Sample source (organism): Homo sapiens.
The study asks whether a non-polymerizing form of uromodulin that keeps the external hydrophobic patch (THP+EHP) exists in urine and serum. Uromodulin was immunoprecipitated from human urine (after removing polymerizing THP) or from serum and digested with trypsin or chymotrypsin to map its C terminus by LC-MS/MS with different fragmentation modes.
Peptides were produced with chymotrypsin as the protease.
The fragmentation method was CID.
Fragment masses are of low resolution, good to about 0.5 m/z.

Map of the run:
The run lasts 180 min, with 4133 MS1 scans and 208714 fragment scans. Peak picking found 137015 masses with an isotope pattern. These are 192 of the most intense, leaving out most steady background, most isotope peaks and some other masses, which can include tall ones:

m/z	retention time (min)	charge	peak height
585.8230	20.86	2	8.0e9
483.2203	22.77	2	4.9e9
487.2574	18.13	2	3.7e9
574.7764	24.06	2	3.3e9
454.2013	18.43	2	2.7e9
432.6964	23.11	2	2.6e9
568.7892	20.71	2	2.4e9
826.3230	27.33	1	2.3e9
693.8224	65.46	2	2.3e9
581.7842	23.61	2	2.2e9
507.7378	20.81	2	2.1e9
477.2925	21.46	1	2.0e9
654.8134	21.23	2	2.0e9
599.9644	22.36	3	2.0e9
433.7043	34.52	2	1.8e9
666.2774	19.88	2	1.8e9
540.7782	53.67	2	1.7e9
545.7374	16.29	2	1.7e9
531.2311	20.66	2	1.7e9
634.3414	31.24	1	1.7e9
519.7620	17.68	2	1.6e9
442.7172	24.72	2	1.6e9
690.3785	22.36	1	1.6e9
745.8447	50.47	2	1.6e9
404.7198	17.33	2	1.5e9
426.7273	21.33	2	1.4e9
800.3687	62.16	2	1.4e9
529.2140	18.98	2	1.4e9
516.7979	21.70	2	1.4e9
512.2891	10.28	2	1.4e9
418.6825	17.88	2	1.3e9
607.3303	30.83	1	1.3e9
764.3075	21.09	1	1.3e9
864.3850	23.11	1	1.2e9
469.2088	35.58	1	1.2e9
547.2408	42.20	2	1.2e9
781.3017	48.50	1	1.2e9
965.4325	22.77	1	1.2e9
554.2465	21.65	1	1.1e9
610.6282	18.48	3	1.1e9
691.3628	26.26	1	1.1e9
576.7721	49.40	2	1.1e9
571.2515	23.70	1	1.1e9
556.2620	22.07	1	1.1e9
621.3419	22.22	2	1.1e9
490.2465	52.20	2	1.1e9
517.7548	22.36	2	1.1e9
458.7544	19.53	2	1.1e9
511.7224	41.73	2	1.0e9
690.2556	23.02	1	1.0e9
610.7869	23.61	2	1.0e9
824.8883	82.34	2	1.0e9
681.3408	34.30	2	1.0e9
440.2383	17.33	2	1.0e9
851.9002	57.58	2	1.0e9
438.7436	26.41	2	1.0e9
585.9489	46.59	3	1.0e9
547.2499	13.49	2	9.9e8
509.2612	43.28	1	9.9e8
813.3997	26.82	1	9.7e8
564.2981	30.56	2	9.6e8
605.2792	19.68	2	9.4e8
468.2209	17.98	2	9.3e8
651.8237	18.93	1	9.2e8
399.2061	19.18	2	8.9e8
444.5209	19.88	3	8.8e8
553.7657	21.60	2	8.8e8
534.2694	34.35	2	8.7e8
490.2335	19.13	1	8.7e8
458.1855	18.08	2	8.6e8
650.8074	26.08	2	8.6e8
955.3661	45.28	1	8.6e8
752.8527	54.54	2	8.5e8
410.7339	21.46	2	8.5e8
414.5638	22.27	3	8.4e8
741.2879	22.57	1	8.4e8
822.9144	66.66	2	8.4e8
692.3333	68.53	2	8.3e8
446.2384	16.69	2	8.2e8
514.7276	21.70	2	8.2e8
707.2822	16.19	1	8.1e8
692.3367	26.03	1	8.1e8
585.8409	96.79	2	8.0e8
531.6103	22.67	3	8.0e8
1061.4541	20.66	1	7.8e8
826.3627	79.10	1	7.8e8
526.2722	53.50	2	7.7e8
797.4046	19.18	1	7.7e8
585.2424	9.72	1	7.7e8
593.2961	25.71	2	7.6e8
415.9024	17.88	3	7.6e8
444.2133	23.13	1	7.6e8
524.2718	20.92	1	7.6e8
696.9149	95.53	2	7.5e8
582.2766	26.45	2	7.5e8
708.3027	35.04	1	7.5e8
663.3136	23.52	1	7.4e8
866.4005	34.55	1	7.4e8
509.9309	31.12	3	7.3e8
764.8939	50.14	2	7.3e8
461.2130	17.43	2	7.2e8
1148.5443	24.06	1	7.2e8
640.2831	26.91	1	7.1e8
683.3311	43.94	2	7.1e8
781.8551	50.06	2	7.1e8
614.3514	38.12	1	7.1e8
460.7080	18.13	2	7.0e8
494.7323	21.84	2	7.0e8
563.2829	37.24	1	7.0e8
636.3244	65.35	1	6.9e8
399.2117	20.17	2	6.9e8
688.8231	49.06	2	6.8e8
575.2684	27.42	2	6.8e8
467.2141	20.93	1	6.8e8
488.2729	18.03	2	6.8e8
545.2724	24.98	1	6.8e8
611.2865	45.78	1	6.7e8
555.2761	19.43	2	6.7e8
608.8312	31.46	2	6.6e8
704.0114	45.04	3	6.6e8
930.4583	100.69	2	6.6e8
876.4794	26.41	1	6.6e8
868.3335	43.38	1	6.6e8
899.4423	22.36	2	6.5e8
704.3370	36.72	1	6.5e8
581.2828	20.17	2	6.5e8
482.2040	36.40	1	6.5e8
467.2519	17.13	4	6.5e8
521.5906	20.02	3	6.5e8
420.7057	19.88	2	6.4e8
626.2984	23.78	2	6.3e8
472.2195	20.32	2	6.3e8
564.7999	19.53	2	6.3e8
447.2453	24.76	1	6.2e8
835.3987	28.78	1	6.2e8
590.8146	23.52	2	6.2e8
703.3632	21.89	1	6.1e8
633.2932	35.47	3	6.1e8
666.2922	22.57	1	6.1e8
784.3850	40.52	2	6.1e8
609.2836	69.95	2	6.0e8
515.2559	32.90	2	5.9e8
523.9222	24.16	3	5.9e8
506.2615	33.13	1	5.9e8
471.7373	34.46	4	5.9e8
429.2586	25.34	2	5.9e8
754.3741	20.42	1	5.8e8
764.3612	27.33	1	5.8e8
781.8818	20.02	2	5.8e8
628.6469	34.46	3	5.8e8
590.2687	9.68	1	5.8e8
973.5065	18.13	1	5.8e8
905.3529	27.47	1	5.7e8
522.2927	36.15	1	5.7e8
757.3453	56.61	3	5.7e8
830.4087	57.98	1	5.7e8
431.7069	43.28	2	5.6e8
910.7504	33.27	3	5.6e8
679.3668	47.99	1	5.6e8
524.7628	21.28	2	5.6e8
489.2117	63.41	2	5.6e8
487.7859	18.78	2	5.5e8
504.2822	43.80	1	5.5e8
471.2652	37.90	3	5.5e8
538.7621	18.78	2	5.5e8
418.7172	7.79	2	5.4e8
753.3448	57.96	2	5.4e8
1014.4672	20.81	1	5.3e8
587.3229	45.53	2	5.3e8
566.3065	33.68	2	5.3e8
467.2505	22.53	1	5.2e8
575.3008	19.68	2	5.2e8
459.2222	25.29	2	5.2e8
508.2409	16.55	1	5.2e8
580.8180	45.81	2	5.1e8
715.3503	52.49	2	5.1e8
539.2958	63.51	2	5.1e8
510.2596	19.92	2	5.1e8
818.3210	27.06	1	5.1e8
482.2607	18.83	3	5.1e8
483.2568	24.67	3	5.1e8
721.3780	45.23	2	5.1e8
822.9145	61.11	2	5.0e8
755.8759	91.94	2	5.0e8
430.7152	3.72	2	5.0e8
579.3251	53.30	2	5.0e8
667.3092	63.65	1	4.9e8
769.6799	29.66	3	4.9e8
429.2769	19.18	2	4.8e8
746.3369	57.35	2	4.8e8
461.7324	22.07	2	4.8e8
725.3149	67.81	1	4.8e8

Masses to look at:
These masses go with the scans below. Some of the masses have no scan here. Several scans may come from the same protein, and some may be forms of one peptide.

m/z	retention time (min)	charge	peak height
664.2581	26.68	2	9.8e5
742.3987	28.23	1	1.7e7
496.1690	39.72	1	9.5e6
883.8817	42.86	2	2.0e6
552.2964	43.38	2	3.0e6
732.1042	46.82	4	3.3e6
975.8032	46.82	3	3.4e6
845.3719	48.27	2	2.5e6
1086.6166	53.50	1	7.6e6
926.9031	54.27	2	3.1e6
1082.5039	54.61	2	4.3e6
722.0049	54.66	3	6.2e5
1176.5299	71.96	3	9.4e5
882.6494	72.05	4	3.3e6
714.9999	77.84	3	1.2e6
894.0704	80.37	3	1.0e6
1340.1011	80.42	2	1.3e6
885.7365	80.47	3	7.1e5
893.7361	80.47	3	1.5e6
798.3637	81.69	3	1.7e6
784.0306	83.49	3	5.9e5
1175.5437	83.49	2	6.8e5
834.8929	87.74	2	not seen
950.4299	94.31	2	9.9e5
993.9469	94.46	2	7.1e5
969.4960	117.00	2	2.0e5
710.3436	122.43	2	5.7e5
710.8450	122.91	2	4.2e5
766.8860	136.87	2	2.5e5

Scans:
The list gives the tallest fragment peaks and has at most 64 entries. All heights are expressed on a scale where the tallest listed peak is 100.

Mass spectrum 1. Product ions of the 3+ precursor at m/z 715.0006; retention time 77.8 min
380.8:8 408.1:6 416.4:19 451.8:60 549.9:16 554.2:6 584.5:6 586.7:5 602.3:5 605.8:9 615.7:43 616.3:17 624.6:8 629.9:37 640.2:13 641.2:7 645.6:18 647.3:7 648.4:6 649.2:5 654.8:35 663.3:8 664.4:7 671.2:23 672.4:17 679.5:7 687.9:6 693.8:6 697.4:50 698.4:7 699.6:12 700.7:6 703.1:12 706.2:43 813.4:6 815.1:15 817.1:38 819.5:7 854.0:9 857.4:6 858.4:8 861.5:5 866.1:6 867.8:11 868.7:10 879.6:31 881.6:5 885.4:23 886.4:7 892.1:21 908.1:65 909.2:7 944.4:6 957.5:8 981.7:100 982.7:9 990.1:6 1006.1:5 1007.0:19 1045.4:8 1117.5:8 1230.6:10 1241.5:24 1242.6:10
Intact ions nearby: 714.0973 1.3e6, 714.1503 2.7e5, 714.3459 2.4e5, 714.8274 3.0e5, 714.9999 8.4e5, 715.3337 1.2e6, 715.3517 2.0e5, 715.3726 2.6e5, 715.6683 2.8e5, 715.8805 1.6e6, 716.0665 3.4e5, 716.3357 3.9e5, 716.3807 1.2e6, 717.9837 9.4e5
Candidate: RSHAPNPAAPVC(cam)PC(cam)LEGFY (confidence 99%)
Marked peaks: 380.8 [b7(2+)]; 416.4 [b8(2+)]; 451.8 [b9(2+)]; 549.9 [b11(2+)]; 605.8 [b17(3+)]; 629.9 [b12(2+)]; 654.8 [b18(3+)]; 663.3 [b6]; 813.4 [b8-18]; 815.1 [b15(2+)]; 879.6 [b16(2+)]; 885.4 [y7]; 886.4 [y7 iso1]; 908.1 [b17(2+)]; 981.7 [b18(2+)]; 1045.4 [y8]; 1241.5 [y10]; 1242.6 [y10 iso1]

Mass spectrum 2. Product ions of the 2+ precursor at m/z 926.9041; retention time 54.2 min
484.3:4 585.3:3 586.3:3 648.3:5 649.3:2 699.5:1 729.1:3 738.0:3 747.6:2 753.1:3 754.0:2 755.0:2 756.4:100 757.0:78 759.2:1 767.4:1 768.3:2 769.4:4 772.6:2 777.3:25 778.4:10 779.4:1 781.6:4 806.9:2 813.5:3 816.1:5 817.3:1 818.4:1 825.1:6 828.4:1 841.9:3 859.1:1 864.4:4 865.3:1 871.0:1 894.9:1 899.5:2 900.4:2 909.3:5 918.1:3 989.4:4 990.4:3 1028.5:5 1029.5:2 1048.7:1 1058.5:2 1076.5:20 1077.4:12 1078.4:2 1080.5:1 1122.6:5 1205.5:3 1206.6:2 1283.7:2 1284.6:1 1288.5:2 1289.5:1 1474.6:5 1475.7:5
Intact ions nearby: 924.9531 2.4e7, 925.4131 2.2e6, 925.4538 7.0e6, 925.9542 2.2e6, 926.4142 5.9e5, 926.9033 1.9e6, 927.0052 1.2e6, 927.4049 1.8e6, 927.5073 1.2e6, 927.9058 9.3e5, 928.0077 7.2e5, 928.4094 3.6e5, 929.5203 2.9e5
Candidate: YRQAEEPDSPDSVSSW (confidence 99%)
Marked peaks: 648.3 [b5]; 649.3 [b5 iso1]; 777.3 [y7 or b6]; 864.4 [y8]; 865.3 [y8 iso1]; 989.4 [b8]; 990.4 [b8 iso1]; 1076.5 [y10 or b9]; 1205.5 [y11]; 1206.6 [y11 iso1]; 1288.5 [b11]; 1289.5 [b11 iso1]; 1474.6 [b13]; 1475.7 [b13 iso1]

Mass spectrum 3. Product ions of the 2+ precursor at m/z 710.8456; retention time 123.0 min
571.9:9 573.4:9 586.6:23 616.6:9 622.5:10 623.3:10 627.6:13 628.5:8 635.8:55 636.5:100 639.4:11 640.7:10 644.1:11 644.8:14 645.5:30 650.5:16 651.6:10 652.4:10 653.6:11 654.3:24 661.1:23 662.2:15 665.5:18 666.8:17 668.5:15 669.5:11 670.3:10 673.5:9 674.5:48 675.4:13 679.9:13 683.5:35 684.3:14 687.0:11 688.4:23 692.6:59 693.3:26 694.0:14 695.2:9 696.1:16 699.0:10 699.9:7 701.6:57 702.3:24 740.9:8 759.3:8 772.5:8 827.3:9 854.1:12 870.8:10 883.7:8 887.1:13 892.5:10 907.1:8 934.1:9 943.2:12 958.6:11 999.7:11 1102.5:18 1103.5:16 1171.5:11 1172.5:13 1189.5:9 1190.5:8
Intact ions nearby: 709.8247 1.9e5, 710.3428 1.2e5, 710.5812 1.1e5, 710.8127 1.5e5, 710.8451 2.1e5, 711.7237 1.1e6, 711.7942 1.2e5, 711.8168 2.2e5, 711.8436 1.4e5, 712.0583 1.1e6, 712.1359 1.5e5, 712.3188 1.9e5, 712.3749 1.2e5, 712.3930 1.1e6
Candidate: TYPPGGWDEVSVL isolated at M+1 (confidence 60%)
Marked peaks: 661.1 [y6]; 701.6 [parent-18(2+)]; 759.3 [b7]; 1102.5 [b10]; 1171.5 [b11-18]; 1189.5 [b11]; 1190.5 [b11 iso1]

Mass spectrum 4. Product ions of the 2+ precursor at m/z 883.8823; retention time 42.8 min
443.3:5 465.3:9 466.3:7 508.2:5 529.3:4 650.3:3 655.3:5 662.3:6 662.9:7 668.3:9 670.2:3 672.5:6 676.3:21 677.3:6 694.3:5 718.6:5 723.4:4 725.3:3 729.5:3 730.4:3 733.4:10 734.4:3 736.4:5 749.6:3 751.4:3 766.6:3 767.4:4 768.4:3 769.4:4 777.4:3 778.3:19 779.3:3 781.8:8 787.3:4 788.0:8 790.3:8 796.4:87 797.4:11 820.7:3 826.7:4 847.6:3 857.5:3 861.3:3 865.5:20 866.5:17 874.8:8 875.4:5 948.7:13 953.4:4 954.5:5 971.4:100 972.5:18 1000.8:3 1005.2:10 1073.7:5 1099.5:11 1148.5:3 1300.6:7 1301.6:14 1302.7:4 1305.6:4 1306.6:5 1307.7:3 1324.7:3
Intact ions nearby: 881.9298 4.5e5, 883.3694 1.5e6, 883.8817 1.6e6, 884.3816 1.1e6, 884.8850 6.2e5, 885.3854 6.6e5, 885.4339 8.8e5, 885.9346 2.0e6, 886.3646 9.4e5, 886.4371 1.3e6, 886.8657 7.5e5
Candidate: EAC(cam)HVAGAPPGTGQDNW (confidence 90%)
Marked peaks: 650.3 [b6-18]; 668.3 [b6]; 725.3 [b7]; 777.4 [y7]; 778.3 [b8-18]; 779.3 [b8-18 iso1]; 796.4 [b8]; 797.4 [b8 iso1]; 865.5 [a9]; 953.4 [y9-18]; 954.5 [y9-17]; 971.4 [y9]; 1099.5 [y11]; 1148.5 [b12]; 1305.6 [a14]

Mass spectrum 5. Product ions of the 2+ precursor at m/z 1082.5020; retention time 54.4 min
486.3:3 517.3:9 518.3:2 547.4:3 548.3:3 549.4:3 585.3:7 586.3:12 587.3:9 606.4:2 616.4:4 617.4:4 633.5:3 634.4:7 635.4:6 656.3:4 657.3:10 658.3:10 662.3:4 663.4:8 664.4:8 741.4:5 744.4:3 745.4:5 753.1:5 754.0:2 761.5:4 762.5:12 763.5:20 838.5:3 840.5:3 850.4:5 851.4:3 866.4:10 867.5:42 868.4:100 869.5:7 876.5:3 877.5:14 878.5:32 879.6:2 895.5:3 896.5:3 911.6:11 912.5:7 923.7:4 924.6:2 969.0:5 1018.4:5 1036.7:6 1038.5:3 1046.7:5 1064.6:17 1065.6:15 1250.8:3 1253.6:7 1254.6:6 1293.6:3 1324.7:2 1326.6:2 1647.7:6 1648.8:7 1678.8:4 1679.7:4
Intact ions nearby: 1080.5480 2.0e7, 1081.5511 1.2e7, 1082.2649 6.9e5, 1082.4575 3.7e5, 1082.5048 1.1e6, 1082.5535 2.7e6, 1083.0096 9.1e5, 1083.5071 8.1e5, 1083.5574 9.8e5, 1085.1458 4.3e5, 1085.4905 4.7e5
Candidate: RASSDPPEAPC(cam)TGPPSAPQEL (confidence 90%)
Marked peaks: 486.3 [y4]; 517.3 [b5]; 518.3 [b5 iso1]; 586.3 [a6]; 741.4 [y7]; 838.5 [y8]; 840.5 [b8]; 877.5 [y9-18]; 878.5 [y9-17]; 879.6 [y9-17 iso1]; 895.5 [y9]; 911.6 [b9]; 912.5 [b9 iso1]; 1253.6 [y12]; 1254.6 [y12 iso1]; 1324.7 [y13]; 1326.6 [b13]; 1647.7 [y16]; 1648.8 [y16 iso1]; 1678.8 [b17]; 1679.7 [b17 iso1]

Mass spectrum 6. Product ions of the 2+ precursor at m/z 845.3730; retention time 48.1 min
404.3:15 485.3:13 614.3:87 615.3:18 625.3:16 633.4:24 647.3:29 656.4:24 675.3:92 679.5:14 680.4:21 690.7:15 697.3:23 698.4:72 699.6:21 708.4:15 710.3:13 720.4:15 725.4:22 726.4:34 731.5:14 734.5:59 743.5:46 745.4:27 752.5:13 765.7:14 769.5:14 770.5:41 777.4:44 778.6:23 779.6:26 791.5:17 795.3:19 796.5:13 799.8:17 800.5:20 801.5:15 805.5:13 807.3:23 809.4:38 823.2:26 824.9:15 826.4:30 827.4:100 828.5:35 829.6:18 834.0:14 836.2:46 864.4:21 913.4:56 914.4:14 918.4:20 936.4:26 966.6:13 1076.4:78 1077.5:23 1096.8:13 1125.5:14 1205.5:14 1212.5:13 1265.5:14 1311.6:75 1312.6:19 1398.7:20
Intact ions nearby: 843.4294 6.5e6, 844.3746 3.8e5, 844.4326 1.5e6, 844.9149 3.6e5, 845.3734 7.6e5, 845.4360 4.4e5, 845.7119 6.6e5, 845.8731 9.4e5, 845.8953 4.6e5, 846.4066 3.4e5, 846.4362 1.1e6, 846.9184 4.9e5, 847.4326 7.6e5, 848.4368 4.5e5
Relative to scan 2, this peptide measures about 163.06 Da lighter. Recurring here: scan 2's y8 and y11. Moved by the same mass: scan 2's b5 to 485.3 (b4 here), b8 to 826.4 (b7 here), b11 to 1125.5 (b10 here), b13 to 1311.6 (b12 here).
Candidate: RQAEEPDSPDSVSSW (confidence 99%)
Marked peaks: 485.3 [b4]; 614.3 [b5]; 615.3 [b5 iso1]; 656.4 [b12(2+)]; 680.4 [y6]; 743.5 [b14(2+)]; 777.4 [y7]; 826.4 [b7]; 836.2 [parent-18(2+)]; 864.4 [y8]; 913.4 [b8]; 914.4 [b8 iso1]; 1076.4 [y10]; 1077.5 [y10 iso1]; 1125.5 [b10]; 1205.5 [y11]; 1212.5 [b11]; 1311.6 [b12]; 1312.6 [b12 iso1]; 1398.7 [b13]

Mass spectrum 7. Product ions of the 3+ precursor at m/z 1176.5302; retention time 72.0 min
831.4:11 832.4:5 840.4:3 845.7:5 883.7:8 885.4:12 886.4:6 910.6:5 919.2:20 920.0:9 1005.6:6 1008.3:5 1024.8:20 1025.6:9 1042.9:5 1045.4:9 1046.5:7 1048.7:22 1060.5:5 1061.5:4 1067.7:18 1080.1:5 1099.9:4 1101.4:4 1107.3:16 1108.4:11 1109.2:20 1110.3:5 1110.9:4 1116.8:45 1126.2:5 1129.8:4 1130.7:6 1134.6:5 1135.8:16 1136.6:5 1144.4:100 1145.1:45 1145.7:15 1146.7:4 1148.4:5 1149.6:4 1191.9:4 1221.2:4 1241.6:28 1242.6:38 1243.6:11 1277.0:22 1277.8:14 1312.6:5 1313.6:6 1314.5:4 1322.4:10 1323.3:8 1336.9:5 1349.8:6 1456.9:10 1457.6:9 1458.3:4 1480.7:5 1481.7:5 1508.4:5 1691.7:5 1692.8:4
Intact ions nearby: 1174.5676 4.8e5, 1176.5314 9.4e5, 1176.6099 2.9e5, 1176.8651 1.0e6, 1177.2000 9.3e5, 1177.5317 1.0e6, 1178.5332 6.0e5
Relative to scan 1, the neutral mass is about 1384.59 Da heavier. The peaks in common include that scan's y7, y8 and y10. Shifted by that mass, divided by the ion's charge: that scan's b12(2+) to 1322.4 (b26(2+) here).
Candidate: KSSAGNAPC(cam)SPC(cam)PARSHAPNPAAPVC(cam)PC(cam)LEGFY (confidence 90%)
Marked peaks: 883.7 [b17(2+)]; 885.4 [y7]; 886.4 [y7 iso1]; 919.2 [b18(2+)]; 1024.8 [b20(2+)]; 1045.4 [y8]; 1046.5 [y8 iso1]; 1107.3 [y20(2+)]; 1144.4 [y9]; 1241.6 [y10]; 1312.6 [y11]; 1322.4 [b26(2+)]; 1456.9 [y26(2+)]; 1480.7 [y13]; 1481.7 [y13 iso1]

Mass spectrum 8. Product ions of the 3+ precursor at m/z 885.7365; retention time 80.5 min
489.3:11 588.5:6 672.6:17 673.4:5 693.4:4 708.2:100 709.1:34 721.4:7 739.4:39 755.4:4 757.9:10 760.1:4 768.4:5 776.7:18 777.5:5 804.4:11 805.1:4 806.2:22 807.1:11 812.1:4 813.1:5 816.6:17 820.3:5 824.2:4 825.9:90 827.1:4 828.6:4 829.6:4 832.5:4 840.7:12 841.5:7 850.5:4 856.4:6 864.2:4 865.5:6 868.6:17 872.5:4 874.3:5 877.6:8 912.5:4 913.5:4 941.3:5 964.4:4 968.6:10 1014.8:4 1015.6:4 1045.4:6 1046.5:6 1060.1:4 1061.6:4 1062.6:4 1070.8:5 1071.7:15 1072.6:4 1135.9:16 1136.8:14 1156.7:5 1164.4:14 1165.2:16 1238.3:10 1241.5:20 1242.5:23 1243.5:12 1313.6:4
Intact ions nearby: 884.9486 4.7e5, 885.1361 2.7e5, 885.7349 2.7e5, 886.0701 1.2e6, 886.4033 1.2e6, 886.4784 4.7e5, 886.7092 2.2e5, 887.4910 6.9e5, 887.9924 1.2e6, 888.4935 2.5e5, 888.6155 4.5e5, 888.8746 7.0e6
Compared with scan 1, the neutral mass is about 512.21 Da heavier. Shared peaks include scan 1's y8 and y10. Moved by the same mass, divided by the ion's charge: that scan's b8(2+) to 672.6 (b13(2+) here), b9(2+) to 708.2 (b14(2+) here), b11(2+) to 806.2 (b16(2+) here), b16(2+) to 1135.9 (b21(2+) here), b17(2+) to 1164.4 (b22(2+) here).
Candidate: SPC(cam)PARSHAPNPAAPVC(cam)PC(cam)LEGFY (confidence 90%)
Marked peaks: 672.6 [b13(2+)]; 708.2 [b14(2+)]; 776.7 [b22(3+)]; 806.2 [b16(2+)]; 964.4 [b9]; 1045.4 [y8]; 1061.6 [b10]; 1062.6 [b10 iso1]; 1135.9 [b21(2+)]; 1164.4 [b22(2+)]; 1241.5 [y10]

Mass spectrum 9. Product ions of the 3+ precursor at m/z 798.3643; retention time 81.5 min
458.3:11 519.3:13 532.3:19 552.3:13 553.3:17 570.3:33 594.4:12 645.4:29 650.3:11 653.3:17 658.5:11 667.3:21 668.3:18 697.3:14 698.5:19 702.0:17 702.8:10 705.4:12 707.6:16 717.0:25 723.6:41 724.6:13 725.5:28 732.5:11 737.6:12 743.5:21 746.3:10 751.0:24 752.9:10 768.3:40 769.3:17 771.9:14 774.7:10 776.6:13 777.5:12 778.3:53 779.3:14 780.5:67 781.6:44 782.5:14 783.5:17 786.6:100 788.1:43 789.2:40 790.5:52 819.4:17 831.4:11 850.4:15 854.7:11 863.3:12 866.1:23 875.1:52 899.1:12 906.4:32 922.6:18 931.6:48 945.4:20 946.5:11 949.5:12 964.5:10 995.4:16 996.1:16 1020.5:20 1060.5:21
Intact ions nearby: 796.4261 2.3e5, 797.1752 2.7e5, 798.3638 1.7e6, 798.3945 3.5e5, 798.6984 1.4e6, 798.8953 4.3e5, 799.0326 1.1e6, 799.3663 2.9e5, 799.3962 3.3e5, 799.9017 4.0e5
Candidate: EAC(cam)HVAGAPPGTGQDNWLQTHF (confidence 99%)
Marked peaks: 532.3 [y4]; 645.4 [y5]; 650.3 [b6-18]; 667.3 [b14(2+)]; 751.0 [y13(2+)]; 778.3 [b8-18]; 779.3 [b8-18 iso1]; 831.4 [y6]; 875.1 [b17(2+)]; 899.1 [y17(2+)]; 931.6 [b18(2+)]; 945.4 [y7]; 946.5 [y7 iso1]; 995.4 [b19(2+)]; 1060.5 [y8]

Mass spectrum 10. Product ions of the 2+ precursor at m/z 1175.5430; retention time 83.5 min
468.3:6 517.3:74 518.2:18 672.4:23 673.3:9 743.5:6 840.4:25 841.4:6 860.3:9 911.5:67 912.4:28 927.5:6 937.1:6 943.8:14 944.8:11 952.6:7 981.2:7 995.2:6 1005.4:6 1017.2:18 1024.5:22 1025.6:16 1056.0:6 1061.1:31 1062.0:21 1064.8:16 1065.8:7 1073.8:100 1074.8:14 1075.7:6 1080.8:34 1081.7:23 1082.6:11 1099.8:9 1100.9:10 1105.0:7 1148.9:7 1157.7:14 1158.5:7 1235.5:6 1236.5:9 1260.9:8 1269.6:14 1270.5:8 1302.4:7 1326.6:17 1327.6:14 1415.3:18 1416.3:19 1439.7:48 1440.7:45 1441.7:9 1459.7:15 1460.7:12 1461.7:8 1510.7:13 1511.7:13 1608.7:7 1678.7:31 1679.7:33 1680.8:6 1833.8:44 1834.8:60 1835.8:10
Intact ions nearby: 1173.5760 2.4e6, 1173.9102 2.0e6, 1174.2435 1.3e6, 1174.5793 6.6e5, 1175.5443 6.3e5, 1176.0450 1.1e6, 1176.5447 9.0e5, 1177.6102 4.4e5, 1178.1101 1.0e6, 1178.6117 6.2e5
Against scan 5, the neutral mass is about 186.08 Da heavier. The peaks in common include scan 5's b5, b8, b9, b13 and b17. Shifted by that mass: scan 5's y4 to 672.4 (y5 here), y7 to 927.5 (y8 here), y8 to 1024.5 (y9 here), y12 to 1439.7 (y13 here), y13 to 1510.7 (y14 here).
Candidate: RASSDPPEAPC(cam)TGPPSAPQELW (confidence 99%)
Marked peaks: 517.3 [b5]; 518.2 [b5 iso1]; 672.4 [y5]; 673.3 [y5 iso1]; 743.5 [y6]; 840.4 [b8]; 841.4 [b8 iso1]; 911.5 [b9]; 912.4 [b9 iso1]; 927.5 [y8]; 952.6 [b19(2+)]; 1017.2 [b20(2+)]; 1024.5 [y9]; 1025.6 [y9 iso1]; 1073.8 [b21(2+)]; 1269.6 [b12]; 1270.5 [b12 iso1]; 1326.6 [b13]; 1327.6 [b13 iso1]; 1439.7 [y13]; 1440.7 [y13 iso1]; 1510.7 [y14]; 1511.7 [y14 iso1]; 1678.7 [b17]; 1679.7 [b17 iso1]; 1833.8 [y17]; 1834.8 [y17 iso1]

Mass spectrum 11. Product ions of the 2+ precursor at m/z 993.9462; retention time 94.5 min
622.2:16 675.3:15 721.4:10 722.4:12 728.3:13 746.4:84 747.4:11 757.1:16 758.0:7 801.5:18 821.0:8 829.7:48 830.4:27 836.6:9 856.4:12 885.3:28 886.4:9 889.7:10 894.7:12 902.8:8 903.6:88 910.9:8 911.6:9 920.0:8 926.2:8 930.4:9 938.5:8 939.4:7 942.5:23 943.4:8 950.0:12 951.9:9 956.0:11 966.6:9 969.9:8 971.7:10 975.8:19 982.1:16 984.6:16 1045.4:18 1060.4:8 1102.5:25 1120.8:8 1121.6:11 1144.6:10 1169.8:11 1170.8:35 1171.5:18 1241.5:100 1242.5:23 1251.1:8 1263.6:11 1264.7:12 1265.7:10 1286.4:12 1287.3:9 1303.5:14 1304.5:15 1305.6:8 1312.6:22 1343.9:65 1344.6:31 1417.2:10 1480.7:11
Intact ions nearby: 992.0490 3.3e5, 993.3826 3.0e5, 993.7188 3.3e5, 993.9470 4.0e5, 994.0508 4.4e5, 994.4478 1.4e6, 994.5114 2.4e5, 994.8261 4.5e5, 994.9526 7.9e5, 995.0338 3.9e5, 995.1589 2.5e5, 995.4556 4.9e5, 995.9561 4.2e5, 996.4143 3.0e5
Compared with scan 1, the neutral mass is about 156.10 Da lighter. Recurring here: scan 1's y7, y8 and y10. Shifted by that mass, divided by the ion's charge: that scan's b18(2+) to 903.6 (b17(2+) here).
Candidate: SHAPNPAAPVC(cam)PC(cam)LEGFY (confidence 99%)
Marked peaks: 675.3 [b7]; 728.3 [b8-18]; 746.4 [b8]; 747.4 [b8 iso1]; 885.3 [y7]; 886.4 [y7 iso1]; 903.6 [b17(2+)]; 942.5 [b10]; 943.4 [b10 iso1]; 1045.4 [y8]; 1102.5 [b11]; 1144.6 [y9]; 1241.5 [y10]; 1242.5 [y10 iso1]; 1312.6 [y11]; 1480.7 [y13]

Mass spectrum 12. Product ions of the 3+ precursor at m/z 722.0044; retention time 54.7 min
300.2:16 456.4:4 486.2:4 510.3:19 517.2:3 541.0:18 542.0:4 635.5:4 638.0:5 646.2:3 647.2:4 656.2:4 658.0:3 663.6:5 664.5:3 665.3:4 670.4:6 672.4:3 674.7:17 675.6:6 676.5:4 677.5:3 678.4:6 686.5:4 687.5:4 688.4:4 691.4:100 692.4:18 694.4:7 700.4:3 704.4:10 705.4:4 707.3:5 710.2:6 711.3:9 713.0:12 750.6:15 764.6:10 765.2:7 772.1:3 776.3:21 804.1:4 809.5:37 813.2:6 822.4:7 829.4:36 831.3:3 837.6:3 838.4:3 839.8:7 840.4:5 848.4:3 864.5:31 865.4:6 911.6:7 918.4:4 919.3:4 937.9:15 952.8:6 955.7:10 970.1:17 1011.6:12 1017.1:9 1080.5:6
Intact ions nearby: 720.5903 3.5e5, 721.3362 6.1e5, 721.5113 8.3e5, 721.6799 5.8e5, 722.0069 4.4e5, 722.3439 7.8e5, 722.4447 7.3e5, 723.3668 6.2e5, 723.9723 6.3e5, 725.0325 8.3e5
The same neutral mass as scan 5, at another charge and at about the same time. Shared peaks include scan 5's b5, b8 and y4.
Candidate: RASSDPPEAPC(cam)TGPPSAPQEL (confidence 90%)
Marked peaks: 486.2 [y4]; 517.2 [b5]; 711.3 [b7]; 822.4 [b8-18]; 840.4 [b8]; 1017.1 [b20(2+)]

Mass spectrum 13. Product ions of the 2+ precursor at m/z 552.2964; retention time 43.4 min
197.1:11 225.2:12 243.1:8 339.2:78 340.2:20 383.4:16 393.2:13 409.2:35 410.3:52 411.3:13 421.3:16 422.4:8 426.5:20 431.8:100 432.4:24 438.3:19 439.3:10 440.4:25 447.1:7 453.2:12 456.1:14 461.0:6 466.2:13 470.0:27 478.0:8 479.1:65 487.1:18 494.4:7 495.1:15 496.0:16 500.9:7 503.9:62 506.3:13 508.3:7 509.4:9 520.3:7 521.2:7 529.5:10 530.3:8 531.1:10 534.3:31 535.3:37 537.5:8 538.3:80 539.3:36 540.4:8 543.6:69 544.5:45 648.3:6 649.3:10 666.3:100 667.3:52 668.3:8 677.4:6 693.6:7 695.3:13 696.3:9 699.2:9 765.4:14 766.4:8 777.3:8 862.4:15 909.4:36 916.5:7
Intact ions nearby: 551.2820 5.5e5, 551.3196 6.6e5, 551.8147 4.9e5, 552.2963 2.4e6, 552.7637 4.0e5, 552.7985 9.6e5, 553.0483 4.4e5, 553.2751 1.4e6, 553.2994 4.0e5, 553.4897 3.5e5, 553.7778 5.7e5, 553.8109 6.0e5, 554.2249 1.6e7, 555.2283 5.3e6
Candidate: (pyro)-QLNVKERSF (confidence 99%)
Marked peaks: 197.1 [a2]; 225.2 [b2]; 339.2 [b3]; 383.4 [y6(2+)]; 409.2 [y3]; 421.3 [b4-17]; 438.3 [b4]; 440.4 [y7(2+)]; 520.3 [y4-18]; 521.2 [y4-17]; 538.3 [y4]; 539.3 [y4 iso1]; 543.6 [parent-18(2+)]; 648.3 [y5-18]; 649.3 [y5-17]; 666.3 [y5]; 667.3 [y5 iso1]; 677.4 [b6-18]; 695.3 [b6]; 765.4 [y6]; 766.4 [y6 iso1]; 862.4 [y7-17]

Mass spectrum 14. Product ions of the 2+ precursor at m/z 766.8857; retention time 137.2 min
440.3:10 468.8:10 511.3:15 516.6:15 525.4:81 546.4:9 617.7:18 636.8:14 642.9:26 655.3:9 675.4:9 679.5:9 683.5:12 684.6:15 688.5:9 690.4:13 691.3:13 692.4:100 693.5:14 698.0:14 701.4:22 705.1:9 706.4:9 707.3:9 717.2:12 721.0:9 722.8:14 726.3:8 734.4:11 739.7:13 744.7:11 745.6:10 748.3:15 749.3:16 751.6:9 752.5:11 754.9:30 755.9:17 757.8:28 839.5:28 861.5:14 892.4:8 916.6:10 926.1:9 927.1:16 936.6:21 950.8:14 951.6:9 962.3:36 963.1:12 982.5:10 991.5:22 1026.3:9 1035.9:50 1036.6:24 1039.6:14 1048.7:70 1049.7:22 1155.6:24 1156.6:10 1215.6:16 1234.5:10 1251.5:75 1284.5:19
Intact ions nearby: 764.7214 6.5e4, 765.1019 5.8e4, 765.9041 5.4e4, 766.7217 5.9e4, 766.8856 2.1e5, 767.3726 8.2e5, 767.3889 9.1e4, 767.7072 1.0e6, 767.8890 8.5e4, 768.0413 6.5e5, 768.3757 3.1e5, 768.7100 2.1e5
Candidate: LTYPPGGWDEVSVL (confidence 60%)
Marked peaks: 546.4 [y5]; 757.8 [parent-18(2+)]; 1155.6 [y11]; 1156.6 [y11 iso1]; 1215.6 [b11]; 1284.5 [b12-18]

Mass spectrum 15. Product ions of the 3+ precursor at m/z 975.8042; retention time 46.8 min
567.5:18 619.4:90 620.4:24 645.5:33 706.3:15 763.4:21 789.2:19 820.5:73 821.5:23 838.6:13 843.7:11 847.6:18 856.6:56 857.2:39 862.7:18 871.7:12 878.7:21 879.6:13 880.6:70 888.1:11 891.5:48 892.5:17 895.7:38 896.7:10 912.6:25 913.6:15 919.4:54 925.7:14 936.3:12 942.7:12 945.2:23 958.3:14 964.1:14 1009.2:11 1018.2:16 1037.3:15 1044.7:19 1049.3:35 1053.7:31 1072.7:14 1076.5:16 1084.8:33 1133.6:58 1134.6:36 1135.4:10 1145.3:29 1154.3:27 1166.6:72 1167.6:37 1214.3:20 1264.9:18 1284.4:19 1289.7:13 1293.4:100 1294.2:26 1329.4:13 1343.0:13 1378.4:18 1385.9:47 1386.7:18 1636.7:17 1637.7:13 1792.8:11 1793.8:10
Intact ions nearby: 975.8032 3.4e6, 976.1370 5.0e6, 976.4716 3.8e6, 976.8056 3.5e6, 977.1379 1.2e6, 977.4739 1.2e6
Candidate: VAAVGTC(cam)VAHAEPEEDGVGGQAGGSPPRLH (confidence 99%)
Marked peaks: 567.5 [y12(2+)]; 619.4 [y5]; 620.4 [y5 iso1]; 645.5 [y14(2+)]; 706.3 [y6]; 763.4 [y7]; 820.5 [y8]; 821.5 [y8 iso1]; 838.6 [b17-18(2+)]; 843.7 [y25(3+)]; 847.6 [b17(2+)]; 862.7 [y26(3+)]; 880.6 [y18(2+)]; 888.1 [b18-18(2+)]; 891.5 [y9]; 892.5 [y9 iso1]; 895.7 [y27(3+)]; 919.4 [y28(3+)]; 925.7 [b19(2+)]; 945.2 [y19(2+) or b20-18(2+)]; 1009.2 [b21-18(2+)]; 1018.2 [b21(2+)]; 1044.7 [b22-18(2+)]; 1049.3 [y21(2+)]; 1053.7 [b22(2+)]; 1076.5 [y11]; 1084.8 [y22(2+)]; 1133.6 [y12]; 1134.6 [y12 iso1]; 1145.3 [b25-18(2+)]; 1154.3 [b25(2+)]; 1166.6 [b12]; 1167.6 [b12 iso1]; 1214.3 [y24(2+)]; 1264.9 [y25(2+)]; 1289.7 [y14]; 1293.4 [y26(2+)]; 1329.4 [b28(2+)]; 1343.0 [y27(2+)]; 1378.4 [y28(2+)]; 1385.9 [b29(2+)]; 1636.7 [b16]; 1637.7 [b16 iso1]; 1792.8 [b18]; 1793.8 [b18 iso1]

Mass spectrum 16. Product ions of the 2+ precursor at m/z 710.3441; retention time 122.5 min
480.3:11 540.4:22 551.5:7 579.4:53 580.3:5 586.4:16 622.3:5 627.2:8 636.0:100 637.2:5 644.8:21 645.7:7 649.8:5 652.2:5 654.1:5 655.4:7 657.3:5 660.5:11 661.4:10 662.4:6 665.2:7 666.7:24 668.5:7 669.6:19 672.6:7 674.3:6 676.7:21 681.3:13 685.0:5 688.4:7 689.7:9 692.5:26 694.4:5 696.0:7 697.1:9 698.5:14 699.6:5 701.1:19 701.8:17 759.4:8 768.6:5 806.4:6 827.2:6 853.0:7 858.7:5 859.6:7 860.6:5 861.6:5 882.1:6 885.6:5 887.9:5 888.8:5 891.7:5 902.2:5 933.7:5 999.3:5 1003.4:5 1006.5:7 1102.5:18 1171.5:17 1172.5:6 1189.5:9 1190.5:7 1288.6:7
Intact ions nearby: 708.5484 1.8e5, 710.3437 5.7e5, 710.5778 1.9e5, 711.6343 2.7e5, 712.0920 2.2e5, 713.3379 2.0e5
Candidate: TYPPGGWDEVSVL (confidence 90%)
Marked peaks: 701.1 [parent-18(2+)]; 759.4 [b7]; 1003.4 [b9]; 1102.5 [b10]; 1171.5 [b11-18]; 1172.5 [b11-18 iso1]; 1189.5 [b11]; 1190.5 [b11 iso1]; 1288.6 [b12]

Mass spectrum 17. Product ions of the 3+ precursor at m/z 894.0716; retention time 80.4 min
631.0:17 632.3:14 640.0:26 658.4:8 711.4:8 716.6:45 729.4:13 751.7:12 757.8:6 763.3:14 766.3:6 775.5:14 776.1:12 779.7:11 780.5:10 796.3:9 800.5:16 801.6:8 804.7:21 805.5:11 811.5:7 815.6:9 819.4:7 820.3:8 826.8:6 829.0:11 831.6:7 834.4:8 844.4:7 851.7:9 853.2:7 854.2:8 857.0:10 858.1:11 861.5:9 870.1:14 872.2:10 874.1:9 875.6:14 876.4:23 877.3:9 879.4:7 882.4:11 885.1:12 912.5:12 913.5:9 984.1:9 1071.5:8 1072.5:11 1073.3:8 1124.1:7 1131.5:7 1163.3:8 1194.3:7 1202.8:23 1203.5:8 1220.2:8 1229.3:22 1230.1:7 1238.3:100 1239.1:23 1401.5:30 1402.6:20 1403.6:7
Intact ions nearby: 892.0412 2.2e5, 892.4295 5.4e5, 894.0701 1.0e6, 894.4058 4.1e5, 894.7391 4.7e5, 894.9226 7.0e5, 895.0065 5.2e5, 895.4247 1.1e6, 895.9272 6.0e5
Candidate: TKVDTIAADESFPSSSSSSSSSSSAAW isolated at M+1 (confidence 90%)
Marked peaks: 640.0 [b12(2+)]; 658.4 [b6]; 711.4 [b7-18]; 729.4 [b7]; 775.5 [b15(2+)]; 800.5 [b8]; 801.6 [b8 iso1]; 984.1 [b20-18(2+)]; 1131.5 [b11]; 1202.8 [b25(2+)]; 1238.3 [b26(2+)]; 1401.5 [y15]; 1402.6 [y15 iso1]

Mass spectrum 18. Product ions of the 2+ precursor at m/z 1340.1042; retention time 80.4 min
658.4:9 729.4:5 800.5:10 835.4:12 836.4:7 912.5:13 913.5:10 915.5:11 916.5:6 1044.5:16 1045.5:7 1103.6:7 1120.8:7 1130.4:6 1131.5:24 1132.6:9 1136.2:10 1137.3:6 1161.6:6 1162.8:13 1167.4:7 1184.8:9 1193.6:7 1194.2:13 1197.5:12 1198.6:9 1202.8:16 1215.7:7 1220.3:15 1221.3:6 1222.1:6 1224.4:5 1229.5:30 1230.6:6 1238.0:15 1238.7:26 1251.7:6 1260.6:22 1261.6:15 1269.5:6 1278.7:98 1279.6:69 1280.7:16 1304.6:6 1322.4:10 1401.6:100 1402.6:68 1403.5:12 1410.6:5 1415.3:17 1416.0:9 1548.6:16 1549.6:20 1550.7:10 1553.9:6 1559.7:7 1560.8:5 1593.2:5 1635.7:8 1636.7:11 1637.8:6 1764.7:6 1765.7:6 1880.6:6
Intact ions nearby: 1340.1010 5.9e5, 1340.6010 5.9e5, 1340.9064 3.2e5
Candidate: TKVDTIAADESFPSSSSSSSSSSSAAW (confidence 99%)
Marked peaks: 658.4 [b6]; 729.4 [b7]; 800.5 [b8]; 915.5 [b9]; 916.5 [b9 iso1]; 1044.5 [b10]; 1045.5 [b10 iso1]; 1103.6 [a11]; 1130.4 [y12]; 1131.5 [b11]; 1132.6 [b11 iso1]; 1202.8 [b25(2+)]; 1260.6 [b12-18]; 1278.7 [b12]; 1279.6 [b12 iso1]; 1304.6 [y14]; 1401.6 [y15]; 1402.6 [y15 iso1]; 1548.6 [y16]; 1549.6 [b15]; 1550.7 [b15 iso1]; 1635.7 [y17]; 1636.7 [b16]; 1637.8 [b16 iso1]; 1764.7 [y18]; 1765.7 [y18 iso1]

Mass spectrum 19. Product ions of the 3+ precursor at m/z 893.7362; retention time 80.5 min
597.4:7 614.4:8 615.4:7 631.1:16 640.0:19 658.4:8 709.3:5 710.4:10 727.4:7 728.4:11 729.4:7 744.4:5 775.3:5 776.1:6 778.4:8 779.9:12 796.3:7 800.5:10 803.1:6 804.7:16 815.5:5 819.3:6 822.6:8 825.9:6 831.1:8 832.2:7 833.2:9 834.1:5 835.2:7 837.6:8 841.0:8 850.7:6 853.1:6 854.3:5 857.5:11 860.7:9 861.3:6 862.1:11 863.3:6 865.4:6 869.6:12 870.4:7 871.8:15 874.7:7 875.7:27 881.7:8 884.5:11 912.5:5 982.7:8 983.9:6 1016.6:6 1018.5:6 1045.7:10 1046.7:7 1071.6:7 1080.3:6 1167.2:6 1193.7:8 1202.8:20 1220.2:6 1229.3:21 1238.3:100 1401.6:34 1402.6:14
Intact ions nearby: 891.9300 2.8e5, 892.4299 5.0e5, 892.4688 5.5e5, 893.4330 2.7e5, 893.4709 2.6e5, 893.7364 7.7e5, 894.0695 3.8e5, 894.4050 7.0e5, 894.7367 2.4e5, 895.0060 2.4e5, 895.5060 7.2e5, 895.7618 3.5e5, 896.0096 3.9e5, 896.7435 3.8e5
The same neutral mass as scan 18, in a different charge state and at about the same time. The peaks in common include scan 18's b6, b8, b25(2+) and y15.
Candidate: TKVDTIAADESFPSSSSSSSSSSSAAW (confidence 90%)
Marked peaks: 640.0 [b12(2+)]; 658.4 [b6]; 775.3 [b15(2+)]; 800.5 [b8]; 869.6 [y9]; 1202.8 [b25(2+)]; 1229.3 [b26-18(2+)]; 1238.3 [b26(2+)]; 1401.6 [y15]; 1402.6 [y15 iso1]

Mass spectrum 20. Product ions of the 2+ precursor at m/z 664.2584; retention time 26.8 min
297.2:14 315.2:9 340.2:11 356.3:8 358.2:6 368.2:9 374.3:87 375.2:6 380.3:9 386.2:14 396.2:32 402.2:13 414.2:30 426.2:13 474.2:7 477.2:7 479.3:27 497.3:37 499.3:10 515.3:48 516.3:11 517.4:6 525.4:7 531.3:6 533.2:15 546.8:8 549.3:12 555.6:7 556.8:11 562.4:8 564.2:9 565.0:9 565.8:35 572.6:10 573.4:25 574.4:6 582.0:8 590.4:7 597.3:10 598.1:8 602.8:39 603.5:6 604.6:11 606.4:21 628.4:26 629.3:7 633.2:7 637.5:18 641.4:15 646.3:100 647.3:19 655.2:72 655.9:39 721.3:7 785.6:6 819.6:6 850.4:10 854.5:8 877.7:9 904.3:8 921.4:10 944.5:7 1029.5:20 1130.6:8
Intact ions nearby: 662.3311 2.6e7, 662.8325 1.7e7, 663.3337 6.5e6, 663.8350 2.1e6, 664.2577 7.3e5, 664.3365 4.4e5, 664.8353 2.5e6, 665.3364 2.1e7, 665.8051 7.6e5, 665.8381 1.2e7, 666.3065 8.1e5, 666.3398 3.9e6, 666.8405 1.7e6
Candidate: YDQAEDESHSF (confidence 90%)
Marked peaks: 477.2 [y4]; 525.4 [y9(2+)]; 590.4 [b5-17]; 606.4 [y5]; 655.2 [parent-18(2+)]; 721.3 [y6]; 850.4 [y7]; 921.4 [y8]

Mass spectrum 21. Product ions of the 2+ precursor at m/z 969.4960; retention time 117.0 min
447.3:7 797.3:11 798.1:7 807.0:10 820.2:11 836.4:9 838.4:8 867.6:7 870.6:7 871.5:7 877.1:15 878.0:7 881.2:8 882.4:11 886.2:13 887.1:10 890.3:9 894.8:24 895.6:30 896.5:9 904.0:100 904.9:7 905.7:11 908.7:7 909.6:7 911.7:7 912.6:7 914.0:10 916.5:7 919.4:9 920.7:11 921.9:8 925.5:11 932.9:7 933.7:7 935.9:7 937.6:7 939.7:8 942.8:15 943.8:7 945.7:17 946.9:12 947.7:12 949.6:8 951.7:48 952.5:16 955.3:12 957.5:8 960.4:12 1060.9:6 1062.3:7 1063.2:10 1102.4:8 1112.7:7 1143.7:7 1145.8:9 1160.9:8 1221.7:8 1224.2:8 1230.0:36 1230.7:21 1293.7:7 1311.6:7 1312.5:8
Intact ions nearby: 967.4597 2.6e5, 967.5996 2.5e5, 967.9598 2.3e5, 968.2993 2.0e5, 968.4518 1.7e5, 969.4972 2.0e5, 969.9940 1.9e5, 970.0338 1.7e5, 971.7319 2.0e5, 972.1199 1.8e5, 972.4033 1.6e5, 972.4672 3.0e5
Candidate: no reliable match

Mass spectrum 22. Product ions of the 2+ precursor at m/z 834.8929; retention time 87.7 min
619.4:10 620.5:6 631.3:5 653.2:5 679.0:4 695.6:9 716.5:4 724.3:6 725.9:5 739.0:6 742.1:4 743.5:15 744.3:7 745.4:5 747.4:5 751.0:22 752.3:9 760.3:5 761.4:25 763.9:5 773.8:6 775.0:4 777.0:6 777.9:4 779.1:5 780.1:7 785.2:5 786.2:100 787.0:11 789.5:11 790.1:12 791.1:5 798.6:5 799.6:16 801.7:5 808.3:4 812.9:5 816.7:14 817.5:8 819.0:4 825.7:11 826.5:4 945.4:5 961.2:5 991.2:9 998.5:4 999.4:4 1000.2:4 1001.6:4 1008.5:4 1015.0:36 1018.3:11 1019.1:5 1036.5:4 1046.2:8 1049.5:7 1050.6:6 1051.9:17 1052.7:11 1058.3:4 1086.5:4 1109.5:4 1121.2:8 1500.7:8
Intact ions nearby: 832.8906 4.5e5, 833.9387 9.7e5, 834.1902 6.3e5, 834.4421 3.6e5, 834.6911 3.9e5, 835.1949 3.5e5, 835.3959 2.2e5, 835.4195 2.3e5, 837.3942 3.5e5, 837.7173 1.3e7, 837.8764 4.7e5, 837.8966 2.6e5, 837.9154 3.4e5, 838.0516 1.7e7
Candidate: no reliable match

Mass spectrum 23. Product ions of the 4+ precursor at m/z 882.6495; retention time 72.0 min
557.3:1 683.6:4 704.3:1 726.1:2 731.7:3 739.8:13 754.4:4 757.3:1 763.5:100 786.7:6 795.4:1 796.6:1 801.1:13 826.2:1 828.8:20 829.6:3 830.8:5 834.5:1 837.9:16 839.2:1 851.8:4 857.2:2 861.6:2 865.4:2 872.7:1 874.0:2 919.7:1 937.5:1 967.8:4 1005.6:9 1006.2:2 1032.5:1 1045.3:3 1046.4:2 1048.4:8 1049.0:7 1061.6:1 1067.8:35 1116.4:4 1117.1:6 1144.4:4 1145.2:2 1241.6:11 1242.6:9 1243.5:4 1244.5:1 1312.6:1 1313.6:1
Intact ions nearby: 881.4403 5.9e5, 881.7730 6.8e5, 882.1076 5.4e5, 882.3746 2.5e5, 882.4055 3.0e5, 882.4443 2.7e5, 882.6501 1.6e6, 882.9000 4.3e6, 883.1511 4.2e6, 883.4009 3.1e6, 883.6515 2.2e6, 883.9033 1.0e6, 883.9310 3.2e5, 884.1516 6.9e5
Same neutral mass as scan 7, at another charge and at about the same time. Shared peaks include that scan's y8, y9 and y10.
Candidate: KSSAGNAPC(cam)SPC(cam)PARSHAPNPAAPVC(cam)PC(cam)LEGFY (confidence 90%)
Marked peaks: 739.8 [b22(3+)]; 763.5 [b23(3+)]; 828.8 [b25(3+)]; 1005.6 [b29(3+)]; 1045.3 [y8]; 1046.4 [y8 iso1]; 1144.4 [y9]; 1145.2 [y9 iso1]; 1241.6 [y10]; 1242.6 [y10 iso1]

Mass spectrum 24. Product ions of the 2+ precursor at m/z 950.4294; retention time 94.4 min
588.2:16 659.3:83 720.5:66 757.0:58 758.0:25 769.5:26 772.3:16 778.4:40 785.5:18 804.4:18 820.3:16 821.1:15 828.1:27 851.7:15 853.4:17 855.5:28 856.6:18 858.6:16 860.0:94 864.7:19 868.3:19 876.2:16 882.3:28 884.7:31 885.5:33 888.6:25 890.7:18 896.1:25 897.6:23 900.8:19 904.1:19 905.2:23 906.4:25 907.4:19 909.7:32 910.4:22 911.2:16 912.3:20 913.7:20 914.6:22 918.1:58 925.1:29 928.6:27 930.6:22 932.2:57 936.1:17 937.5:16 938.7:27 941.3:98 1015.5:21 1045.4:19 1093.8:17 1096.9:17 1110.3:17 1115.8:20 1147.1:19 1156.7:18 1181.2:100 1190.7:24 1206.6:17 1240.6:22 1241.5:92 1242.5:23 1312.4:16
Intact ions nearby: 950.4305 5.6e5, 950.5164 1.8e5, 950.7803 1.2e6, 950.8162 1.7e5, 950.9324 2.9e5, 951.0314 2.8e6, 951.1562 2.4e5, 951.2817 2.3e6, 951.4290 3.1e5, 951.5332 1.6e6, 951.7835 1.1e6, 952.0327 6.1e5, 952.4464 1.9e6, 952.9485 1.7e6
Relative to scan 11, the neutral mass is about 87.03 Da lighter. Recurring here: that scan's y7, y8, y10 and y11. Shifted by that mass, divided by the ion's charge: scan 11's b7 to 588.2 (b6 here), b8 to 659.3 (b7 here), b10 to 855.5 (b9 here), b11 to 1015.5 (b10 here), b17(2+) to 860.0 (b16(2+) here).
Candidate: HAPNPAAPVC(cam)PC(cam)LEGFY (confidence 90%)
Marked peaks: 588.2 [b6]; 659.3 [b7]; 855.5 [b9]; 856.6 [b9 iso1]; 860.0 [b16(2+)]; 885.5 [y7]; 941.3 [parent-18(2+)]; 1015.5 [b10]; 1045.4 [y8]; 1241.5 [y10]; 1242.5 [y10 iso1]; 1312.4 [y11]

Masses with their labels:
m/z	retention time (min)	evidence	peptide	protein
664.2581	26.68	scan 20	YDQAEDESHSF	EPHB6
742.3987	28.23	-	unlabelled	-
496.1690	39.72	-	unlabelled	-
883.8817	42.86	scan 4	EAC(cam)HVAGAPPGTGQDNW	EPHB6
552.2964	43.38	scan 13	(pyro)-QLNVKERSF	EPHB6
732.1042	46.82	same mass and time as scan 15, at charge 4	VAAVGTC(cam)VAHAEPEEDGVGGQAGGSPPRLH	EPHB6
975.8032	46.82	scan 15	VAAVGTC(cam)VAHAEPEEDGVGGQAGGSPPRLH	EPHB6
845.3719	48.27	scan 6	RQAEEPDSPDSVSSW	EPHB6
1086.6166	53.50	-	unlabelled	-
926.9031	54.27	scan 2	YRQAEEPDSPDSVSSW	EPHB6
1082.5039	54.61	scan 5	RASSDPPEAPC(cam)TGPPSAPQEL	EPHB6
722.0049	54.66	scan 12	RASSDPPEAPC(cam)TGPPSAPQEL	EPHB6
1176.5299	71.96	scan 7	KSSAGNAPC(cam)SPC(cam)PARSHAPNPAAPVC(cam)PC(cam)LEGFY	EPHB6
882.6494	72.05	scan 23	KSSAGNAPC(cam)SPC(cam)PARSHAPNPAAPVC(cam)PC(cam)LEGFY	EPHB6
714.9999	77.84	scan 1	RSHAPNPAAPVC(cam)PC(cam)LEGFY	EPHB6
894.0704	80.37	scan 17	TKVDTIAADESFPSSSSSSSSSSSAAW isolated at M+1	EPHB6
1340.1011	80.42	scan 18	TKVDTIAADESFPSSSSSSSSSSSAAW	EPHB6
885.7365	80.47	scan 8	SPC(cam)PARSHAPNPAAPVC(cam)PC(cam)LEGFY	EPHB6
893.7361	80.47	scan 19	TKVDTIAADESFPSSSSSSSSSSSAAW	EPHB6
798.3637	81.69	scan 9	EAC(cam)HVAGAPPGTGQDNWLQTHF	EPHB6
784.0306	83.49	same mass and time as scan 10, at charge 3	RASSDPPEAPC(cam)TGPPSAPQELW	EPHB6
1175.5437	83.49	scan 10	RASSDPPEAPC(cam)TGPPSAPQELW	EPHB6
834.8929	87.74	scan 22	unlabelled	-
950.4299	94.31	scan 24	HAPNPAAPVC(cam)PC(cam)LEGFY	EPHB6
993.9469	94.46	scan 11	SHAPNPAAPVC(cam)PC(cam)LEGFY	EPHB6
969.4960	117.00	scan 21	unlabelled	-
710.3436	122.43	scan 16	TYPPGGWDEVSVL	EPHB6
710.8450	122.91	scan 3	TYPPGGWDEVSVL isolated at M+1 (uncertain)	EPHB6, if the peptide is right
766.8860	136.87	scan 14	LTYPPGGWDEVSVL (uncertain)	EPHB6, if the peptide is right

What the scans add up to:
- Scans 1, 2, 4, 5, 6, 7, 8, 9, 10, 11, 12, 13, 15, 16, 17, 18, 19, 20, 23 and 24: 16 peptides of Ephrin type-B receptor 6 (EPHB6, O15197). These scans cover residues 50-62, 73-94, 132-147, 153-179, 193-201, 256-285, 323-377 and 526-536 of its 1021 residues. Scans 3 and 14 may belong here too.